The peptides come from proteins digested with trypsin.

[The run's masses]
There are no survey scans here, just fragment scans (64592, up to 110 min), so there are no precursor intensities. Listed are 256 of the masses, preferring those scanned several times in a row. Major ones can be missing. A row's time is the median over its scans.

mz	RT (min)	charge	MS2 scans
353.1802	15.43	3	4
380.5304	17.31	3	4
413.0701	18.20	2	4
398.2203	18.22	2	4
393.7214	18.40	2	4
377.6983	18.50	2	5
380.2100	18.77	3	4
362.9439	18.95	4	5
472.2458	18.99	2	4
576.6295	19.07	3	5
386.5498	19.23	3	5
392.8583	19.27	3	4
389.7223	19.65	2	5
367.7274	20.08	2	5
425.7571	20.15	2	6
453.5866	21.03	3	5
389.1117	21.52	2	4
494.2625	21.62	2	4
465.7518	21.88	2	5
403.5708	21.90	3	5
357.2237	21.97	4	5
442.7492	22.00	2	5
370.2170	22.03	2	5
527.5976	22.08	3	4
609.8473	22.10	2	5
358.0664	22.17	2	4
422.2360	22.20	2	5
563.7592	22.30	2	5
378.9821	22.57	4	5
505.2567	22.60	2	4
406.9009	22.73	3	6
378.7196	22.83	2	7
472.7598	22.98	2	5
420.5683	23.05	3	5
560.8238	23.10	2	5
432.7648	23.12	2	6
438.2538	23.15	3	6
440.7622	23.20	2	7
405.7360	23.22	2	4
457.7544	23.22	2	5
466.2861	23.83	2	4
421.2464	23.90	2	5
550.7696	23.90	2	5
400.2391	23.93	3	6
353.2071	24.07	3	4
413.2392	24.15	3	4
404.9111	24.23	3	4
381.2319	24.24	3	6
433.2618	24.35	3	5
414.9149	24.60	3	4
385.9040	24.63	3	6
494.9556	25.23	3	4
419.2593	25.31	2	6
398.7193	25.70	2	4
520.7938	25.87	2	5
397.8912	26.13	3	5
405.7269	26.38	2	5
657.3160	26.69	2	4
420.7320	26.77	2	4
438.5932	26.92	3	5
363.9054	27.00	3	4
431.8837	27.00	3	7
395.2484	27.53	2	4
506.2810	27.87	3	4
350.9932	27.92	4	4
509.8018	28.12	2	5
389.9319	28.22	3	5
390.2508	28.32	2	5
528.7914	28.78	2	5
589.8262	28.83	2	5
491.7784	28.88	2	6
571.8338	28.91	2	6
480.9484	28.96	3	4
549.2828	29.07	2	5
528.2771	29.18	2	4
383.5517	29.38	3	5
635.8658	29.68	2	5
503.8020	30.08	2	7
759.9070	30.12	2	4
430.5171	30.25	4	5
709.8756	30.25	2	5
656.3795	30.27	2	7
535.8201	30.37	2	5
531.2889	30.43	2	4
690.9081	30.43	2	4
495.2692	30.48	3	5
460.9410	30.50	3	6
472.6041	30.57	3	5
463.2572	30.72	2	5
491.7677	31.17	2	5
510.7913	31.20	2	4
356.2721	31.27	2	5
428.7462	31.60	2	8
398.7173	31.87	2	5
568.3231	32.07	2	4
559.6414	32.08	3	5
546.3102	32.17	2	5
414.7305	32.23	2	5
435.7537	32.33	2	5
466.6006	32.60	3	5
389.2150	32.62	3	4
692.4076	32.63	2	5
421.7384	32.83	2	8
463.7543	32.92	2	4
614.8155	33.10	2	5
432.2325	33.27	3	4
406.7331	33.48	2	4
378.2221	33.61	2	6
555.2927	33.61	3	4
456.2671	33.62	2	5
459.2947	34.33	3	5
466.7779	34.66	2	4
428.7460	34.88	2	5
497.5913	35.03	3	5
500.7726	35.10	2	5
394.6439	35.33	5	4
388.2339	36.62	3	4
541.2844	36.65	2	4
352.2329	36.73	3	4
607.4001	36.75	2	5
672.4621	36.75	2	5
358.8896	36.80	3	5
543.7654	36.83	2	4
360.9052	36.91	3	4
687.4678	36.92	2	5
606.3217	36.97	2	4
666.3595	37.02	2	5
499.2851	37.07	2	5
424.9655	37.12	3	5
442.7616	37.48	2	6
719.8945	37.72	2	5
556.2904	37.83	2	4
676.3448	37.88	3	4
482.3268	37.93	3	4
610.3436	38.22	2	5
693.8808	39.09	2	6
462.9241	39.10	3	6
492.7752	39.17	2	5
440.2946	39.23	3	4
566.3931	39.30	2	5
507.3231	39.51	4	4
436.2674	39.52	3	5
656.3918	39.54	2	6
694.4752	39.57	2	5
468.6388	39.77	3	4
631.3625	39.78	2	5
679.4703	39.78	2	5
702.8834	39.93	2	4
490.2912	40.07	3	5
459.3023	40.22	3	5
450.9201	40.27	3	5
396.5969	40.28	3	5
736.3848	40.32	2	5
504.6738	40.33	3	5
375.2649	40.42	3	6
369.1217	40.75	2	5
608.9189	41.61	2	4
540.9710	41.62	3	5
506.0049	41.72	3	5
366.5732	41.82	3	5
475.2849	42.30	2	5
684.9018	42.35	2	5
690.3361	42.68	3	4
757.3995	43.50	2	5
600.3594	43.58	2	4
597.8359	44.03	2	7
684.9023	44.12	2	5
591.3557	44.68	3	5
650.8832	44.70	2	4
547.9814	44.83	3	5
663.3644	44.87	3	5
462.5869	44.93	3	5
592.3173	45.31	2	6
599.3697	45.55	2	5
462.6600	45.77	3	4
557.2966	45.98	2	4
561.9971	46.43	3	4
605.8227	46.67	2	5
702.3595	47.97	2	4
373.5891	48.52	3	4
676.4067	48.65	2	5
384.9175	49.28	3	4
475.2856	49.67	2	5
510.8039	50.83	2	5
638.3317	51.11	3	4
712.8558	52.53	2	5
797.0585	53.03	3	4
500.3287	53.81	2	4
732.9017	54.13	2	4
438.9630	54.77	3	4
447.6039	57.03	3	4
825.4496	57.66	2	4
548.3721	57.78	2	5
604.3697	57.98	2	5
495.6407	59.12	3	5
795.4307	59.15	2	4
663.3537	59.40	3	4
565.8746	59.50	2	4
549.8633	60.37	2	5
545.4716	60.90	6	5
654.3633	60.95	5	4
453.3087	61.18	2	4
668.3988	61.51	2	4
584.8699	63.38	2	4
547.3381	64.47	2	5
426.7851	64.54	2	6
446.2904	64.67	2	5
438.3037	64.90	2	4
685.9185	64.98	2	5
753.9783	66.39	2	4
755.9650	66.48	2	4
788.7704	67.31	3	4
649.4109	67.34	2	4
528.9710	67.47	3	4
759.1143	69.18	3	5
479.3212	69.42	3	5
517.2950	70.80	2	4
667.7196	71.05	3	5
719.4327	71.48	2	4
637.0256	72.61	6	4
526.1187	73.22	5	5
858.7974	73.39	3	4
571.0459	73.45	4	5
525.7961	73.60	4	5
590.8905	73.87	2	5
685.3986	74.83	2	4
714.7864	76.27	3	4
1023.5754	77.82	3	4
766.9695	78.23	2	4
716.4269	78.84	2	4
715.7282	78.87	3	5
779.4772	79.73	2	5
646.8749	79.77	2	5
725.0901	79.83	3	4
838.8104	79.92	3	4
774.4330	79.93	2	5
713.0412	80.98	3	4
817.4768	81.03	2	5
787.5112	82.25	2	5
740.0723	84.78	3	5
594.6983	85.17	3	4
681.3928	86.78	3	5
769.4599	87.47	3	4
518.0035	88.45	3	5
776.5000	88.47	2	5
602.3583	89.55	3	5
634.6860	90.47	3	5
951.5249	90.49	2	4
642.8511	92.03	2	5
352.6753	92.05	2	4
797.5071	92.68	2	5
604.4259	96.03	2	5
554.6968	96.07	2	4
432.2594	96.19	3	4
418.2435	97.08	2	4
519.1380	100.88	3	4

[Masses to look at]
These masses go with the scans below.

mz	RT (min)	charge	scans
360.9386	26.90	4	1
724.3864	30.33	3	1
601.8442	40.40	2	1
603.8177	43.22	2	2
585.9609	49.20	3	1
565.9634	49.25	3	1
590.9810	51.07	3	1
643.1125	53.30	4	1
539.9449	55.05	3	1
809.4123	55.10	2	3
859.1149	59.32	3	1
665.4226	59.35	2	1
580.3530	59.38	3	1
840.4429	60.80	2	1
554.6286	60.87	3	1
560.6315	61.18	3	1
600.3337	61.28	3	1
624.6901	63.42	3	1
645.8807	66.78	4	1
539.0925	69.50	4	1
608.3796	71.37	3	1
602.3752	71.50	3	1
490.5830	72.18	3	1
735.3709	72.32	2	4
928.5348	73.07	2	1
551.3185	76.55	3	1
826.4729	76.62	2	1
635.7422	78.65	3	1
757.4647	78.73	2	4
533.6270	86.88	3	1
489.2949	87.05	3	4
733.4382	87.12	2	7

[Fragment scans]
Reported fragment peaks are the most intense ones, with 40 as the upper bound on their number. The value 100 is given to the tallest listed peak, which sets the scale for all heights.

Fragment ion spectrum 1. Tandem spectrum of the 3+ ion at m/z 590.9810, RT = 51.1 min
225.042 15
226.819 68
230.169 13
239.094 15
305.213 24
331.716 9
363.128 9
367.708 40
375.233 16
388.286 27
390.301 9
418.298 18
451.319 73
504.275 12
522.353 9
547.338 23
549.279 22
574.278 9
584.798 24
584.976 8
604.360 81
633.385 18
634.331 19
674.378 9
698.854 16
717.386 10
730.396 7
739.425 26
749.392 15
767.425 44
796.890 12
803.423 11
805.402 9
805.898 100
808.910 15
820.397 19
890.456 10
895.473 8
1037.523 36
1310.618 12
Putative peptide: [TMTpro]-RSADFSEAVQ[Deamidated]TVR
Confidence: confident, 99%
Peaks accounted for:
- 375.233: y3
- 504.275: y4
- 674.378: y6
- 803.423: y7
- 890.456: y8
- 1037.523: y9
- 1310.618: y12
- 367.708: b4++
- 549.279: b7++
- 584.798: b8++
- 634.331: b9++
- 698.854: b10++
- 717.386: b4-NH3
- 584.976: parent-H2O+++
- 305.213: intact tag

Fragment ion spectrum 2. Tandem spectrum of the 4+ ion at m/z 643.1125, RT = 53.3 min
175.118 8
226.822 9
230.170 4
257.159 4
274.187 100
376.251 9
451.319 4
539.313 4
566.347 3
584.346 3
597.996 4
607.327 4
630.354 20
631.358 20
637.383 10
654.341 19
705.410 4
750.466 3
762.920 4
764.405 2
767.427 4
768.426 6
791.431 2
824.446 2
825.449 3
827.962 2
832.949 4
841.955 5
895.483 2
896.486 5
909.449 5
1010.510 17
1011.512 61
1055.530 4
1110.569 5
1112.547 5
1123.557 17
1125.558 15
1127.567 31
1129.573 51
Putative peptide: [TMTpro]-DSVEK[TMTpro]IEN[Deamidated]GTHIADK[TMTpro]
Confidence: probable, 90%
Peaks accounted for:
- 451.319: y1
- 566.347: y2
- 637.383: y3
- 750.466: y4
- 584.346: b5++
- 705.410: b7++
- 762.920: b8++
- 791.431: b9++
- 841.955: b10++
- 607.327: b11+++
- 832.949: b10-H2O++

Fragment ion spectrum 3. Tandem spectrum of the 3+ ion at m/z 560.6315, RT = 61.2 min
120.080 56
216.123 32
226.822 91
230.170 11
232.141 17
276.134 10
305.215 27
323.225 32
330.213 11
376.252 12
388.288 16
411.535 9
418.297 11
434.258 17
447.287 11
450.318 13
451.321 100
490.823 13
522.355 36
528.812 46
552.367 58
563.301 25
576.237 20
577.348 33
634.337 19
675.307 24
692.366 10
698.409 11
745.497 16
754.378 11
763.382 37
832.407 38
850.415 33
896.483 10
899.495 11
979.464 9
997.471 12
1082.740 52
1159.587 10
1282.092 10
Putative peptide: [TMTpro]-EEAESFMTK[TMTpro]
Confidence: confident, 99%
Peaks accounted for:
- 451.321: y1
- 552.367: y2
- 434.258: b1
- 563.301: b2
- 634.337: b3
- 763.382: b4
- 850.415: b5
- 899.495: y5-H2O
- 832.407: b5-H2O
- 979.464: b6-H2O
- 120.080: imm(F)
- 305.215: intact tag

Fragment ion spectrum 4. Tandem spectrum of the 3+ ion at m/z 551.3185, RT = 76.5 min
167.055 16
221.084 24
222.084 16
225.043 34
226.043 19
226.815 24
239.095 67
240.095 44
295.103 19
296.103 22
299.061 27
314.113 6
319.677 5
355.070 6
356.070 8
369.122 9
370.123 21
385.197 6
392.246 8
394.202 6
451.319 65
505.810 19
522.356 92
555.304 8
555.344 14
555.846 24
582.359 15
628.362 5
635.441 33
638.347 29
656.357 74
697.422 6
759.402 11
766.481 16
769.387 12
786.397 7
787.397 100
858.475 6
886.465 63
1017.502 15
Putative peptide: [TMTpro]-SYTMVMLAK[TMTpro]
Confidence: confident, 99%
Peaks accounted for:
- 451.319: y1
- 522.356: y2
- 635.441: y3
- 766.481: y4
- 392.246: b1
- 555.304: b2
- 656.357: b3
- 787.397: b4
- 886.465: b5
- 1017.502: b6
- 638.347: b3-H2O
- 769.387: b4-H2O
- 628.362: a3
- 759.402: a4
- 858.475: a5

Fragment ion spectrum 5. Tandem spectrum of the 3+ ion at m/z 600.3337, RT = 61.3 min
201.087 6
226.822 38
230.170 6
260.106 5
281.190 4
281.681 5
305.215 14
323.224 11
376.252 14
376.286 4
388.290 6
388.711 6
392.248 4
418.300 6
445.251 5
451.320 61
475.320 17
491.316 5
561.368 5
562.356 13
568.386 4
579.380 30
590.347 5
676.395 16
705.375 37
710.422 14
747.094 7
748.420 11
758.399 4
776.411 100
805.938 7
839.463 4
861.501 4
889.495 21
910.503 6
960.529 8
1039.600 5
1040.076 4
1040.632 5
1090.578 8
Putative peptide: [TMTpro]-AVN[Deamidated]DAIAEMQK[TMTpro]
Confidence: confident, 99%
Peaks accounted for:
- 451.320: y1
- 579.380: y2
- 710.422: y3
- 839.463: y4
- 910.503: y5
- 376.252: b1
- 475.320: b2
- 590.347: b3
- 705.375: b4
- 776.411: b5
- 889.495: b6
- 960.529: b7
- 561.368: y2-H2O
- 281.681: y2-NH3++
- 758.399: b5-H2O
- 562.356: a3
- 748.420: a5
- 861.501: a6
- 201.087: internal-AE
- 260.106: internal-MQ
- 305.215: intact tag

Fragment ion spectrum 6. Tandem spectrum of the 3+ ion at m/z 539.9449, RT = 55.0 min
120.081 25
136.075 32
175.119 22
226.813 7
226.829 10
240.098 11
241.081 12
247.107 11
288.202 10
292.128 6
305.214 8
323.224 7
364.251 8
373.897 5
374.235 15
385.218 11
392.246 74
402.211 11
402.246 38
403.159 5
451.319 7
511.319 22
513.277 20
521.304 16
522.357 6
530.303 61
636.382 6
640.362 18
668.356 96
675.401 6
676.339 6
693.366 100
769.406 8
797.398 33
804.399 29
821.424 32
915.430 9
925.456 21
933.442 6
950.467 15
Putative peptide: [TMTpro]-SFEEQYQNLR
Confidence: confident, 99%
Peaks accounted for:
- 175.119: y1
- 288.202: y2
- 402.246: y3
- 530.303: y4
- 693.366: y5
- 821.424: y6
- 950.467: y7
- 392.246: b1
- 668.356: b3
- 797.398: b4
- 925.456: b5
- 385.218: y3-NH3
- 513.277: y4-NH3
- 676.339: y5-NH3
- 804.399: y6-NH3
- 933.442: y7-NH3
- 521.304: b2-H2O
- 364.251: a1
- 511.319: a2
- 640.362: a3
- 769.406: a4
- 292.128: internal-QY
- 120.081: imm(F)
- 136.075: imm(Y)
- 305.214: intact tag

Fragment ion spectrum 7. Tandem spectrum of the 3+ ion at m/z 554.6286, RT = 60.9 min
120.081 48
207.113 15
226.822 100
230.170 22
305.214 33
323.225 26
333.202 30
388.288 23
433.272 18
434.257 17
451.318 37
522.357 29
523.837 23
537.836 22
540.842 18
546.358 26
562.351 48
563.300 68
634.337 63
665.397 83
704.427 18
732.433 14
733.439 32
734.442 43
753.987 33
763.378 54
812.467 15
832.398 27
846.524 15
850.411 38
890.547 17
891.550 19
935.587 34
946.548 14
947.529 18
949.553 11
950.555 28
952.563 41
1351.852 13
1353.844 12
Against scan 3, the neutral mass is about 18.01 Da lighter. Recurring here: that scan's b1, b2, b3, b4, b5 and y1.
Putative peptide: [TMTpro]-EEAESFMT[Dehydrated]K[TMTpro]
Confidence: probable, 90%
Peaks accounted for:
- 451.318: y1
- 665.397: y3
- 333.202: y3++
- 812.467: y4
- 434.257: b1
- 563.300: b2
- 634.337: b3
- 763.378: b4
- 850.411: b5
- 832.398: b5-H2O
- 120.081: imm(F)
- 305.214: intact tag

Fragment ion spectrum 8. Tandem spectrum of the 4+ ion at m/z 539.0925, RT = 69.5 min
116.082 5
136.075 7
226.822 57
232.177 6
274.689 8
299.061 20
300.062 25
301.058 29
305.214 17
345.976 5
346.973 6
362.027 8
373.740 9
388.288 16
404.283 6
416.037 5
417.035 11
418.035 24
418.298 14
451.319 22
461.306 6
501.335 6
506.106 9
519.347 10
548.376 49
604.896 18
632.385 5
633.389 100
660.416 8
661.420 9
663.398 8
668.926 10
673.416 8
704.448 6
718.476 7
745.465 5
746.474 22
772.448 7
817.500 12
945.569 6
Putative peptide: [TMTpro]-ITNIAQLK[TMTpro]DPK[TMTpro]
Confidence: possible, 50%
Alternatives: [TMTpro]-ITNLAQLK[TMTpro]DPK[TMTpro] [possible, 50%]
These differ only by I and L, which have the same mass.
Fragments explained for the first candidate:
- 451.319: y1
- 548.376: y2
- 274.689: y2++
- 663.398: y3
- 604.896: y5++
- 668.926: y6++
- 704.448: y7++
- 418.298: b1
- 519.347: b2
- 633.389: b3
- 746.474: b4
- 945.569: b6
- 660.416: y6-NH3++
- 501.335: b2-H2O
- 718.476: a4
- 661.420: internal-LK[TMTpro]D
- 305.214: intact tag

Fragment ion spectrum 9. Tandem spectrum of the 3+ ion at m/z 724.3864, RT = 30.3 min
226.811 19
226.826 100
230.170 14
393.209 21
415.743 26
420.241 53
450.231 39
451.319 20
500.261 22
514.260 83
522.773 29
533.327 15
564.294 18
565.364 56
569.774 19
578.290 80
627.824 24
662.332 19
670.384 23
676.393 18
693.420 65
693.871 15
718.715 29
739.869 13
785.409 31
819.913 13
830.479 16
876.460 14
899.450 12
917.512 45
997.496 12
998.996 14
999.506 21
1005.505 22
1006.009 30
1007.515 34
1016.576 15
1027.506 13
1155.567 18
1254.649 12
Putative peptide: [TMTpro]-DIHDNQQVSHQNK[TMTpro]
Confidence: confident, 99%
Peaks accounted for:
- 451.319: y1
- 565.364: y2
- 693.420: y3
- 830.479: y4
- 415.743: y4++
- 917.512: y5
- 1016.576: y6
- 693.871: y9++
- 819.913: y11++
- 876.460: y12++
- 420.241: b1
- 533.327: b2
- 670.384: b3
- 785.409: b4
- 393.209: b4++
- 899.450: b5
- 450.231: b5++
- 1027.506: b6
- 514.260: b6++
- 1155.567: b7
- 578.290: b7++
- 1254.649: b8
- 627.824: b8++
- 739.869: b10++
- 676.393: y3-NH3
- 569.774: b7-NH3++
- 662.332: b9-H2O++
- 718.715: parent-NH3+++

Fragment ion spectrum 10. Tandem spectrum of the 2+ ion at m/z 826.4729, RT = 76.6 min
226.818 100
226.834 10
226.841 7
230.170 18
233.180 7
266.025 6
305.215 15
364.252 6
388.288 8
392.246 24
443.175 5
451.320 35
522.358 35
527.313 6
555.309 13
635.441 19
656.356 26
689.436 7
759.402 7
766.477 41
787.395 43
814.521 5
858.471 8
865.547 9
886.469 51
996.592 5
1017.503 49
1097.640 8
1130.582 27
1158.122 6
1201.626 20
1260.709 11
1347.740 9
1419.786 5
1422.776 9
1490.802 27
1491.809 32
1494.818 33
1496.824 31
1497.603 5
Same neutral mass as scan 4, at another charge and at about the same time. Shared peaks include scan 4's b3, b4, b5, b6, y1, y2, y3 and y4.
Putative peptide: [TMTpro]-SYTMVMLAK[TMTpro]
Confidence: confident, 99%
Peaks accounted for:
- 451.320: y1
- 522.358: y2
- 635.441: y3
- 766.477: y4
- 865.547: y5
- 996.592: y6
- 1097.640: y7
- 1260.709: y8
- 392.246: b1
- 555.309: b2
- 656.356: b3
- 787.395: b4
- 886.469: b5
- 1017.503: b6
- 1130.582: b7
- 1201.626: b8
- 364.252: a1
- 527.313: a2
- 759.402: a4
- 858.471: a5
- 305.215: intact tag

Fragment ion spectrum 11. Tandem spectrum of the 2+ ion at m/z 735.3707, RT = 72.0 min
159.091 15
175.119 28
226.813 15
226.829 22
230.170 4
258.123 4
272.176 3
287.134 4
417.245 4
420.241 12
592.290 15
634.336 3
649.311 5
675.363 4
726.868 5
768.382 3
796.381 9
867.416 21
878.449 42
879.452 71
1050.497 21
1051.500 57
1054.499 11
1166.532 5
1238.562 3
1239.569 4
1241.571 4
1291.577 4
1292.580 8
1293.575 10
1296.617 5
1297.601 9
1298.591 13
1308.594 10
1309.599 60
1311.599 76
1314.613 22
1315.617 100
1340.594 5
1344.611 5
Putative peptide: [TMTpro]-DGDGFAWIER
Confidence: probable, 95%
Peaks accounted for:
- 175.119: y1
- 417.245: y3
- 878.449: y7
- 1050.497: y9
- 420.241: b1
- 592.290: b3
- 649.311: b4
- 796.381: b5
- 867.416: b6
- 287.134: y2-NH3
- 768.382: a5
- 159.091: imm(W)

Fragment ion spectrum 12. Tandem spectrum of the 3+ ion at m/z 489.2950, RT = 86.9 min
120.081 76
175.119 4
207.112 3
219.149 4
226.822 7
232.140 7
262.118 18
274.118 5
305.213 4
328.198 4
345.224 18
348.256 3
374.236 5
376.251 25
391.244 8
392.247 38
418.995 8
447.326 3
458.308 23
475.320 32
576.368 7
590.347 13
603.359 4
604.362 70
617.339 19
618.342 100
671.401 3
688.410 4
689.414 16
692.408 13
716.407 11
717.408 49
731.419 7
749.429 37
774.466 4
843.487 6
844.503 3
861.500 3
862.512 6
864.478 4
Putative peptide: [TMTpro]-AVEIGSFLLGR
Confidence: confident, 99%
Peaks accounted for:
- 175.119: y1
- 232.140: y2
- 345.224: y3
- 458.308: y4
- 692.408: y6
- 749.429: y7
- 862.512: y8
- 376.251: b1
- 475.320: b2
- 604.362: b3
- 774.466: b5
- 861.500: b6
- 328.198: y3-NH3
- 731.419: y7-H2O
- 844.503: y8-H2O
- 843.487: b6-H2O
- 348.256: a1
- 447.326: a2
- 576.368: a3
- 120.081: imm(F)
- 305.213: intact tag

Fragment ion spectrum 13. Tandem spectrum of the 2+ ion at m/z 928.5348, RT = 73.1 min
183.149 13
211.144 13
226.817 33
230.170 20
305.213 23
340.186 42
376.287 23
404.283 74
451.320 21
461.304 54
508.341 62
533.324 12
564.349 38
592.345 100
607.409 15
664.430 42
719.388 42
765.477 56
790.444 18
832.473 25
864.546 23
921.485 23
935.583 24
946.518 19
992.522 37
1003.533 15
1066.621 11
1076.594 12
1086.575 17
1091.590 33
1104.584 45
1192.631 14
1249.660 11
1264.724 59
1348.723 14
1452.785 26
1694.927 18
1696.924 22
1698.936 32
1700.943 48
Putative peptide: [TMTpro]-VGMPTMAVTGVGK[TMTpro]
Confidence: confident, 99%
Peaks accounted for:
- 451.320: y1
- 508.341: y2
- 607.409: y3
- 664.430: y4
- 765.477: y5
- 864.546: y6
- 935.583: y7
- 1066.621: y8
- 1264.724: y10
- 1452.785: y12
- 404.283: b1
- 461.304: b2
- 592.345: b3
- 790.444: b5
- 921.485: b6
- 992.522: b7
- 1091.590: b8
- 1192.631: b9
- 1249.660: b10
- 1348.723: b11
- 376.287: a1
- 564.349: a3
- 305.213: intact tag

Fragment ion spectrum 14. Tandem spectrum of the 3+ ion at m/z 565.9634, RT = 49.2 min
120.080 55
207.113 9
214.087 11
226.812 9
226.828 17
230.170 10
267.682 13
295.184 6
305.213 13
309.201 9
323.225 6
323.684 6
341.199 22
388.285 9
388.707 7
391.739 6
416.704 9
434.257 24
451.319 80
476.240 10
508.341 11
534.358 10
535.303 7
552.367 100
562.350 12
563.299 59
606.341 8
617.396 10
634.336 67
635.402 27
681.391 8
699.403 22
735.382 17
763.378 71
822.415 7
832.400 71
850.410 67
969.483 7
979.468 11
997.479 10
Against scan 3, this peptide measures about 16.00 Da heavier. Shared peaks include scan 3's b1, b2, b3, b4, b5, y1 and y2.
Putative peptide: [TMTpro]-EEAESFM[Oxidation]TK[TMTpro]
Confidence: confident, 99%
Peaks accounted for:
- 451.319: y1
- 552.367: y2
- 699.403: y3
- 434.257: b1
- 563.299: b2
- 634.336: b3
- 763.378: b4
- 850.410: b5
- 997.479: b6
- 534.358: y2-H2O
- 267.682: y2-H2O++
- 635.402: y3-CH4SO
- 681.391: y3-H2O
- 341.199: y3-H2O++
- 832.400: b5-H2O
- 979.468: b6-H2O
- 535.303: a2
- 606.341: a3
- 735.382: a4
- 822.415: a5
- 969.483: a6
- 120.080: imm(F)
- 305.213: intact tag

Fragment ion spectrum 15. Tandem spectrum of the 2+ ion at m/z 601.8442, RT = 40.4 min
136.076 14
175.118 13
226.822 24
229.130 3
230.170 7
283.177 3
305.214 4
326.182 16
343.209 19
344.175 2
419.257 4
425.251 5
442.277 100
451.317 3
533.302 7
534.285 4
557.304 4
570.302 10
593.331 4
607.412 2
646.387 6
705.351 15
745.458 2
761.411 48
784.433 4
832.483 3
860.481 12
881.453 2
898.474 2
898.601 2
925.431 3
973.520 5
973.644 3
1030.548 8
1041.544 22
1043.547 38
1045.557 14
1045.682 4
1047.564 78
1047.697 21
Putative peptide: [TMTpro]-NNIDVPAR
Confidence: confident, 99%
Peaks accounted for:
- 175.118: y1
- 343.209: y3
- 442.277: y4
- 557.304: y5
- 784.433: y7
- 419.257: b1
- 533.302: b2
- 646.387: b3
- 761.411: b4
- 860.481: b5
- 229.130: y2-NH3
- 326.182: y3-NH3
- 425.251: y4-NH3
- 832.483: a5
- 593.331: parent-NH3++
- 305.214: intact tag

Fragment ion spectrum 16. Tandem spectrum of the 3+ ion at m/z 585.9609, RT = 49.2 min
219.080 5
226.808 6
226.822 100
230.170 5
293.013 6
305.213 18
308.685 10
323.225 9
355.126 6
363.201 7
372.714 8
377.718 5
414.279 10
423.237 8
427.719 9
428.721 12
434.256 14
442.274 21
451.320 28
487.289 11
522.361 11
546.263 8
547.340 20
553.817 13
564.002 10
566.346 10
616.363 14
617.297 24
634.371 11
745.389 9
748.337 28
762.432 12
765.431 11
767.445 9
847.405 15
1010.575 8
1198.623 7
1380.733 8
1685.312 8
Putative peptide: [TMTpro]-ELSQM[Oxidation]VMAEQNR
Confidence: confident, 99%
Peaks accounted for:
- 546.263: y4
- 617.297: y5
- 748.337: y6
- 847.405: y7
- 434.256: b1
- 547.340: b2
- 634.371: b3
- 762.432: b4
- 616.363: b3-H2O
- 305.213: intact tag

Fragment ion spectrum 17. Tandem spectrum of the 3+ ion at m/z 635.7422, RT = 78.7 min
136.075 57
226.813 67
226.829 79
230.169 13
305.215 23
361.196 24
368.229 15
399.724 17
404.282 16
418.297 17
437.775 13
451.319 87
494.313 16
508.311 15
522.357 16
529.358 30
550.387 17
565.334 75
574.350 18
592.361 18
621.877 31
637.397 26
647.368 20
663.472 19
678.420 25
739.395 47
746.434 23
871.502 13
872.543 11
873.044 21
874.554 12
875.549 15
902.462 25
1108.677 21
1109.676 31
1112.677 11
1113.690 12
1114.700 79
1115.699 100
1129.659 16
Putative peptide: [TMTpro]-RIEQAINILVK[TMTpro]
Confidence: probable, 95%
Peaks accounted for:
- 451.319: y1
- 550.387: y2
- 663.472: y3
- 508.311: b6++
- 1129.659: b7
- 565.334: b7++
- 621.877: b8++
- 678.420: b9++
- 305.215: intact tag

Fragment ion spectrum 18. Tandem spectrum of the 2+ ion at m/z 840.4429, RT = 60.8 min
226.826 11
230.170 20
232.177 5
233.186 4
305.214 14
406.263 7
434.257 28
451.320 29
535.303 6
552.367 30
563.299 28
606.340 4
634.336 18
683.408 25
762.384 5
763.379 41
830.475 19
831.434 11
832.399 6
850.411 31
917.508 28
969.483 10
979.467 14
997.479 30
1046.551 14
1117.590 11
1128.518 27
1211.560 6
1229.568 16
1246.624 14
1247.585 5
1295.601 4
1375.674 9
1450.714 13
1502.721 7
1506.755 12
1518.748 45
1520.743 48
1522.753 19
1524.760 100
Same neutral mass as scan 3, in a different charge state and at about the same time. Recurring here: scan 3's b1, b2, b3, b4, b5, y1 and y2.
Putative peptide: [TMTpro]-EEAESFMTK[TMTpro]
Confidence: confident, 99%
Peaks accounted for:
- 451.320: y1
- 552.367: y2
- 683.408: y3
- 830.475: y4
- 917.508: y5
- 1046.551: y6
- 1117.590: y7
- 1246.624: y8
- 434.257: b1
- 563.299: b2
- 634.336: b3
- 763.379: b4
- 850.411: b5
- 997.479: b6
- 1128.518: b7
- 1229.568: b8
- 832.399: b5-H2O
- 979.467: b6-H2O
- 1211.560: b8-H2O
- 406.263: a1
- 535.303: a2
- 606.340: a3
- 969.483: a6
- 831.434: parent-H2O++
- 305.214: intact tag

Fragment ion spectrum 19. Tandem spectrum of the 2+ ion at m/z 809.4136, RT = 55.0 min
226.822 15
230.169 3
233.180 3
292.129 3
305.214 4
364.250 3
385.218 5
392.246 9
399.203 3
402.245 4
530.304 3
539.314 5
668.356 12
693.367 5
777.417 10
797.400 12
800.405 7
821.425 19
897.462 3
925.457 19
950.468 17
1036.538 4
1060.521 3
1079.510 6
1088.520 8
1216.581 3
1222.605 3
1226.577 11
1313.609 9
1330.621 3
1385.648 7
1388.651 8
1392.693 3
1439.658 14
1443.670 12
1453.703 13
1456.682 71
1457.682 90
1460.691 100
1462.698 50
Same neutral mass as scan 6, in a different charge state and at about the same time. The peaks in common include that scan's b3, b4, b5, y3, y4, y5, y6 and y7.
Putative peptide: [TMTpro]-SFEEQYQNLR
Confidence: confident, 99%
Peaks accounted for:
- 402.245: y3
- 530.304: y4
- 693.367: y5
- 821.425: y6
- 950.468: y7
- 1079.510: y8
- 1226.577: y9
- 392.246: b1
- 539.314: b2
- 668.356: b3
- 797.400: b4
- 925.457: b5
- 1088.520: b6
- 1216.581: b7
- 1330.621: b8
- 385.218: y3-NH3
- 364.250: a1
- 897.462: a5
- 1060.521: a6
- 800.405: parent-H2O++
- 305.214: intact tag

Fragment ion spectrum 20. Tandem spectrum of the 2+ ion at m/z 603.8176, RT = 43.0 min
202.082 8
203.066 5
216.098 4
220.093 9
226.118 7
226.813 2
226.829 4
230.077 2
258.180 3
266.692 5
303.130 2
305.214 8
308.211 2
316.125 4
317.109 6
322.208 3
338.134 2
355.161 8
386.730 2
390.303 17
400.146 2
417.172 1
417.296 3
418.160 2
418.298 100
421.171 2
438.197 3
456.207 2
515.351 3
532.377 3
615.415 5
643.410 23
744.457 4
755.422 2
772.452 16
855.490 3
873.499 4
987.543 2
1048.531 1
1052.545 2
Putative peptide: [TMTpro]-LPQETNSN
Confidence: confident, 99%
Peaks accounted for:
- 220.093: y2
- 418.298: b1
- 515.351: b2
- 643.410: b3
- 772.452: b4
- 873.499: b5
- 987.543: b6
- 202.082: y2-H2O
- 203.066: y2-NH3
- 316.125: y3-H2O
- 317.109: y3-NH3
- 417.172: y4-H2O
- 418.160: y4-NH3
- 755.422: b4-NH3
- 855.490: b5-H2O
- 390.303: a1
- 615.415: a3
- 744.457: a4
- 216.098: internal-TN
- 226.118: internal-PQ
- 303.130: internal-TNS
- 355.161: internal-PQE
- 456.207: internal-PQET
- 305.214: intact tag

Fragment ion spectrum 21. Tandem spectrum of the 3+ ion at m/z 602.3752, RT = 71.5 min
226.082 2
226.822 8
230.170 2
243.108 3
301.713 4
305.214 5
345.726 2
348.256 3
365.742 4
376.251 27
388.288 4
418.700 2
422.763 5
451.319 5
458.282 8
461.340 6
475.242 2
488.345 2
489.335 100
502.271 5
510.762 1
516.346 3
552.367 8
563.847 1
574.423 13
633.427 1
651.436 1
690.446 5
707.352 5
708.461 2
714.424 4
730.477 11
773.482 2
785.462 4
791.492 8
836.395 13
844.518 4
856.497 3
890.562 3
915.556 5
Putative peptide: unidentified

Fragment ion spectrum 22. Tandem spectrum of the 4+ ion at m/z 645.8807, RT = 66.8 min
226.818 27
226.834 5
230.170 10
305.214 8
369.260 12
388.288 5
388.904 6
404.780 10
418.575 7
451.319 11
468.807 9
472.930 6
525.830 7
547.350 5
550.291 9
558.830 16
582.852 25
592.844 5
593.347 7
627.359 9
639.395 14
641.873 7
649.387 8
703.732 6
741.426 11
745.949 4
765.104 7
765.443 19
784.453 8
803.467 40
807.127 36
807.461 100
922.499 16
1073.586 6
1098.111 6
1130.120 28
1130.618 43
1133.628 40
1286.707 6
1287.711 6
Putative peptide: [TMTpro]-K[TMTpro]AQNNIVNMRPYALALR
Confidence: confident, 99%
Peaks accounted for:
- 803.467: y7
- 922.499: y16++
- 369.260: b1++
- 404.780: b2++
- 468.807: b3++
- 525.830: b4++
- 582.852: b5++
- 639.395: b6++
- 745.949: b8++
- 593.347: b10+++
- 703.732: b13+++
- 741.426: b14+++
- 765.104: b15+++
- 1073.586: y9-NH3
- 1286.707: y11-NH3
- 305.214: intact tag
- 765.443: b15+++ 13C
- 1287.711: y11-NH3 13C

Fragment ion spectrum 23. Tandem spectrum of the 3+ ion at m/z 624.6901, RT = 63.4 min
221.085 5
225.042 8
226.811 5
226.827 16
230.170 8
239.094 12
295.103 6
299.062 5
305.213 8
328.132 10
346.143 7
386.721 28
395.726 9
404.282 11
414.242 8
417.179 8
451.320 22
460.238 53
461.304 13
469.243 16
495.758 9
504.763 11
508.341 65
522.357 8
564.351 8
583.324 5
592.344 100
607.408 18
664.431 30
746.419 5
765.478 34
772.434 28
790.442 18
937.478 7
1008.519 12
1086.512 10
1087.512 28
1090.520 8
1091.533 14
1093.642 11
Against scan 13, this peptide measures about 15.99 Da heavier. The peaks in common include scan 13's b2, b3, b5, y1, y2, y3, y4 and y5. Moved by the same mass: that scan's b6 to 937.478, b7 to 1008.519.
Putative peptide: [TMTpro]-VGMPTM[Oxidation]AVTGVGK[TMTpro]
Confidence: confident, 99%
Peaks accounted for:
- 451.320: y1
- 508.341: y2
- 607.408: y3
- 664.431: y4
- 765.478: y5
- 404.282: b1
- 461.304: b2
- 592.344: b3
- 790.442: b5
- 937.478: b6
- 1008.519: b7
- 772.434: b5-H2O
- 564.351: a3
- 328.132: internal-PTM[Oxidation]-H2O
- 346.143: internal-PTM[Oxidation]
- 417.179: internal-PTM[Oxidation]A
- 305.213: intact tag

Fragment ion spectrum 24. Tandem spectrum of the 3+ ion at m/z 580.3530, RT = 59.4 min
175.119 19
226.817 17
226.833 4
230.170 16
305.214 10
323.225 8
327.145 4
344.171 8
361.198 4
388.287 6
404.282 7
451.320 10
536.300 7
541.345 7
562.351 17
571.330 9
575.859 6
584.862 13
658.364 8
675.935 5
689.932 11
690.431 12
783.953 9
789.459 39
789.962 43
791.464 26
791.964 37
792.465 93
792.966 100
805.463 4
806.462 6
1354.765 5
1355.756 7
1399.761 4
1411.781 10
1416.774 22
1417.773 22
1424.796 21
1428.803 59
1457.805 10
Putative peptide: [TMTpro]-SGSIK[TMTpro]SPIWR
Confidence: probable, 90%
Peaks accounted for:
- 175.119: y1
- 361.198: y2
- 571.330: y4
- 658.364: y5
- 536.300: b3
- 541.345: b5++
- 584.862: b6++
- 689.932: b8++
- 344.171: y2-NH3
- 575.859: b6-H2O++
- 305.214: intact tag
- 690.431: b8++ 13C

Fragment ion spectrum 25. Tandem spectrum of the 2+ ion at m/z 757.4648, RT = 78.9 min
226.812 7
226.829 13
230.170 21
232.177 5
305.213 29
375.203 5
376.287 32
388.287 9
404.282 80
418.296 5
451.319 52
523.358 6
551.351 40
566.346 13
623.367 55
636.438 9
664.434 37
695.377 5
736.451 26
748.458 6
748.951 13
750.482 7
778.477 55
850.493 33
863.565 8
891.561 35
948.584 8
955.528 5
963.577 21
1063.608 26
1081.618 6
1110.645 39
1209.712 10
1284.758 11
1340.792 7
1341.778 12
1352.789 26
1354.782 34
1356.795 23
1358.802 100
Putative peptide: [TMTpro]-VFLNIGDK[TMTpro]
Confidence: confident, 99%
Peaks accounted for:
- 451.319: y1
- 566.346: y2
- 623.367: y3
- 736.451: y4
- 850.493: y5
- 963.577: y6
- 1110.645: y7
- 404.282: b1
- 551.351: b2
- 664.434: b3
- 778.477: b4
- 891.561: b5
- 948.584: b6
- 1063.608: b7
- 376.287: a1
- 523.358: a2
- 636.438: a3
- 750.482: a4
- 863.565: a5
- 748.458: parent-H2O++
- 748.951: parent-NH3++
- 375.203: internal-FLN
- 305.213: intact tag

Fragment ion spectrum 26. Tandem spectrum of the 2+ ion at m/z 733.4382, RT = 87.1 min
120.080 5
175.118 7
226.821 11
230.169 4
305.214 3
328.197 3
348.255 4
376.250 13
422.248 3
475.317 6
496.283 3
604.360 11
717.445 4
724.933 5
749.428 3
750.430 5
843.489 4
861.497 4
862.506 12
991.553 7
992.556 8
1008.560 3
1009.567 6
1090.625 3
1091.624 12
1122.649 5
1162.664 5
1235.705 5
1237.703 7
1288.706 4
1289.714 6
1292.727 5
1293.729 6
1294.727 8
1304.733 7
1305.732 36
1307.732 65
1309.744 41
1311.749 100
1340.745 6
The same neutral mass as scan 12, in a different charge state and at about the same time. Recurring here: scan 12's b1, b2, b3, b6, y1, y7 and y8.
Putative peptide: [TMTpro]-AVEIGSFLLGR
Confidence: confident, 99%
Peaks accounted for:
- 175.118: y1
- 749.428: y7
- 862.506: y8
- 991.553: y9
- 496.283: y9++
- 1090.625: y10
- 376.250: b1
- 475.317: b2
- 604.360: b3
- 717.445: b4
- 861.497: b6
- 1008.560: b7
- 328.197: y3-NH3
- 843.489: b6-H2O
- 348.255: a1
- 120.080: imm(F)
- 305.214: intact tag
- 992.556: y9 13C

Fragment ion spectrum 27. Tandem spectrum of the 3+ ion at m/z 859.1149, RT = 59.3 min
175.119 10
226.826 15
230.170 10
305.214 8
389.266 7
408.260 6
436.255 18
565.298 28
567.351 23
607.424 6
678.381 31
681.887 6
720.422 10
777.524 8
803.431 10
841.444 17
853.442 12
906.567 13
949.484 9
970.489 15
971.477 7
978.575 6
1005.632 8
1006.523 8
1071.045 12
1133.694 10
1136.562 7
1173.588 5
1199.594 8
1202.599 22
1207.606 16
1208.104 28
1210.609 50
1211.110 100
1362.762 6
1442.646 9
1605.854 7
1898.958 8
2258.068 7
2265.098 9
Putative peptide: [TMTpro]-MEIYENENDQVEAVK[TMTpro]R
Confidence: confident, 99%
Peaks accounted for:
- 175.119: y1
- 607.424: y2
- 777.524: y4
- 389.266: y4++
- 906.567: y5
- 1005.632: y6
- 1133.694: y7
- 567.351: y7++
- 1362.762: y9
- 681.887: y9++
- 1605.854: y11
- 803.431: y11++
- 949.484: y13++
- 436.255: b1
- 565.298: b2
- 678.381: b3
- 841.444: b4
- 970.489: b5
- 1442.646: b9
- 408.260: a1
- 853.442: parent-NH3+++
- 305.214: intact tag

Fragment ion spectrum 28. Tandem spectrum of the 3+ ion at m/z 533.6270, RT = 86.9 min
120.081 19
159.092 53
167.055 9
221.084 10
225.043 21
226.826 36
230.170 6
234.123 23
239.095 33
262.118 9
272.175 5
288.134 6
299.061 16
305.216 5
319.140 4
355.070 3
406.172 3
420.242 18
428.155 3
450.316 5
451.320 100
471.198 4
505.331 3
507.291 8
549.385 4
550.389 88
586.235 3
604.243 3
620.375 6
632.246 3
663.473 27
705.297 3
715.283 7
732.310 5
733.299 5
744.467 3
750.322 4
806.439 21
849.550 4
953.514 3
Putative peptide: NFGSGWTWLVK[TMTpro]
Confidence: confident, 99%
Peaks accounted for:
- 451.320: y1
- 550.389: y2
- 663.473: y3
- 849.550: y4
- 262.118: b2
- 319.140: b3
- 406.172: b4
- 750.322: b7
- 632.246: b6-NH3
- 732.310: b7-H2O
- 733.299: b7-NH3
- 234.123: a2
- 288.134: internal-WT
- 120.081: imm(F)
- 159.092: imm(W)
- 305.216: intact tag

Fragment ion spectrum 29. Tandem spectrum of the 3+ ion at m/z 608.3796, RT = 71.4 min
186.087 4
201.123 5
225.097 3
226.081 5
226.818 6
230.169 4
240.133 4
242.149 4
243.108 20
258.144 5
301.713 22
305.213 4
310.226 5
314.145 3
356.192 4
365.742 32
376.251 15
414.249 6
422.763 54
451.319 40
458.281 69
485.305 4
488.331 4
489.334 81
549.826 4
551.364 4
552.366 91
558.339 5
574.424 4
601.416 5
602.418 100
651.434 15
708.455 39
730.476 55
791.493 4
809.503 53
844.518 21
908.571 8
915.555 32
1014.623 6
Putative peptide: [TMTpro]-ALIQNAVTGVTK[TMTpro]
Confidence: confident, 99%
Peaks accounted for:
- 451.319: y1
- 552.366: y2
- 651.434: y3
- 708.455: y4
- 809.503: y5
- 908.571: y6
- 376.251: b1
- 489.334: b2
- 602.418: b3
- 730.476: b4
- 844.518: b5
- 915.555: b6
- 1014.623: b7
- 791.493: y5-H2O
- 574.424: a3
- 186.087: internal-NA
- 201.123: internal-VT
- 240.133: internal-VTG-H2O
- 242.149: internal-IQ
- 243.108: internal-QN
- 258.144: internal-VTG
- 314.145: internal-QNA
- 356.192: internal-IQN
- 305.213: intact tag

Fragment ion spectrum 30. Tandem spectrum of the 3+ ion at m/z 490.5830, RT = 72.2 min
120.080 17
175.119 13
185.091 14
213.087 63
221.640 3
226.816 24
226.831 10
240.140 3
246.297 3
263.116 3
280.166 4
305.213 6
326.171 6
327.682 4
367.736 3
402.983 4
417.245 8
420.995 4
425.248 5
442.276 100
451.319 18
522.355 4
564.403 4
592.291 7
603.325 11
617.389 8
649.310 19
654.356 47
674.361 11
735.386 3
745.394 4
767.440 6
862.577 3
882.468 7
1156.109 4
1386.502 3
The same neutral mass as scan 11, in a different charge state and at about the same time. The peaks in common include scan 11's b3, b4, y1 and y3.
Putative peptide: [TMTpro]-DGDGFAWIER
Confidence: probable, 95%
Peaks accounted for:
- 175.119: y1
- 417.245: y3
- 603.325: y4
- 674.361: y5
- 592.291: b3
- 649.310: b4
- 120.080: imm(F)
- 305.213: intact tag

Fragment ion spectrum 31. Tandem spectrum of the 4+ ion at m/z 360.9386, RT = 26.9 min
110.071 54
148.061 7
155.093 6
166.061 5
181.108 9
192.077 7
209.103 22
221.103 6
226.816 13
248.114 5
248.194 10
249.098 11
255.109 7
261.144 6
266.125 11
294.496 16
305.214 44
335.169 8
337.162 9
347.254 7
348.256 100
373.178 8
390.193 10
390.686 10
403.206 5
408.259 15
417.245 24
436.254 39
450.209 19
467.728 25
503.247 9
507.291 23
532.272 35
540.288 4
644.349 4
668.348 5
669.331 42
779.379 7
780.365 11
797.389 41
Putative peptide: [TMTpro]-MAHQHDRLE
Confidence: confident, 99%
Peaks accounted for:
- 148.061: y1
- 261.144: y2
- 417.245: y3
- 532.272: y4
- 669.331: y5
- 335.169: y5++
- 797.389: y6
- 467.728: y7++
- 503.247: y8++
- 436.254: b1
- 507.291: b2
- 644.349: b3
- 779.379: y6-H2O
- 780.365: y6-NH3
- 390.193: y6-H2O++
- 390.686: y6-NH3++
- 408.259: a1
- 181.108: internal-AH-CO
- 209.103: internal-AH
- 266.125: internal-HQ
- 337.162: internal-AHQ
- 110.071: imm(H)
- 305.214: intact tag

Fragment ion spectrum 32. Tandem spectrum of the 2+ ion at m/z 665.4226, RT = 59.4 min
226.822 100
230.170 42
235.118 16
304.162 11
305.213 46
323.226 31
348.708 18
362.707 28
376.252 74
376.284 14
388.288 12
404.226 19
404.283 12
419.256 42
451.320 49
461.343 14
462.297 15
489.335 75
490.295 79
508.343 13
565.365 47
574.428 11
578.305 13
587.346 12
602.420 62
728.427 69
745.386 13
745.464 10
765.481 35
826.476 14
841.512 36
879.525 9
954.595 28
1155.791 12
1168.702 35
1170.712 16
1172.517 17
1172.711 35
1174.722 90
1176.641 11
Putative peptide: [TMTpro]-AIIYGGK[TMTpro]
Confidence: confident, 99%
Peaks accounted for:
- 451.320: y1
- 508.343: y2
- 565.365: y3
- 728.427: y4
- 841.512: y5
- 954.595: y6
- 376.252: b1
- 489.335: b2
- 602.420: b3
- 765.481: b4
- 879.525: b6
- 461.343: a2
- 574.428: a3
- 305.213: intact tag

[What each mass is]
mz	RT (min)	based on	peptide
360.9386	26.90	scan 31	[TMTpro]-MAHQHDRLE
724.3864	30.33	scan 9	[TMTpro]-DIHDNQQVSHQNK[TMTpro]
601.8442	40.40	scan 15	[TMTpro]-NNIDVPAR
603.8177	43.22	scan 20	[TMTpro]-LPQETNSN
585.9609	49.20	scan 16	[TMTpro]-ELSQM[Oxidation]VMAEQNR
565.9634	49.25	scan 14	[TMTpro]-EEAESFM[Oxidation]TK[TMTpro]
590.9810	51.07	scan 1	[TMTpro]-RSADFSEAVQ[Deamidated]TVR
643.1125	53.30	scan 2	[TMTpro]-DSVEK[TMTpro]IEN[Deamidated]GTHIADK[TMTpro]
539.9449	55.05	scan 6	[TMTpro]-SFEEQYQNLR
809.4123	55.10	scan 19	[TMTpro]-SFEEQYQNLR
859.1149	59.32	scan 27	[TMTpro]-MEIYENENDQVEAVK[TMTpro]R
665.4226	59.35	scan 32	[TMTpro]-AIIYGGK[TMTpro]
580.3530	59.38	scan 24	[TMTpro]-SGSIK[TMTpro]SPIWR
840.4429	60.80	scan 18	[TMTpro]-EEAESFMTK[TMTpro]
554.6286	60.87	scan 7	[TMTpro]-EEAESFMT[Dehydrated]K[TMTpro]
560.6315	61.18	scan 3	[TMTpro]-EEAESFMTK[TMTpro]
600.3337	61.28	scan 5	[TMTpro]-AVN[Deamidated]DAIAEMQK[TMTpro]
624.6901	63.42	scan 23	[TMTpro]-VGMPTM[Oxidation]AVTGVGK[TMTpro]
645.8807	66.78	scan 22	[TMTpro]-K[TMTpro]AQNNIVNMRPYALALR
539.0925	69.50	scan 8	[TMTpro]-ITNIAQLK[TMTpro]DPK[TMTpro] (I or L uncertain)
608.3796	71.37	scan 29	[TMTpro]-ALIQNAVTGVTK[TMTpro]
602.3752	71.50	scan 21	not assigned
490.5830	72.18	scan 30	[TMTpro]-DGDGFAWIER
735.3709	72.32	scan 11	[TMTpro]-DGDGFAWIER
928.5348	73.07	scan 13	[TMTpro]-VGMPTMAVTGVGK[TMTpro]
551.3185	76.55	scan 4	[TMTpro]-SYTMVMLAK[TMTpro]
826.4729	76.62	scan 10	[TMTpro]-SYTMVMLAK[TMTpro]
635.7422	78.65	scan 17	[TMTpro]-RIEQAINILVK[TMTpro]
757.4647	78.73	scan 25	[TMTpro]-VFLNIGDK[TMTpro]
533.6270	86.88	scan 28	NFGSGWTWLVK[TMTpro]
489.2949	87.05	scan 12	[TMTpro]-AVEIGSFLLGR
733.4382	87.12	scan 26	[TMTpro]-AVEIGSFLLGR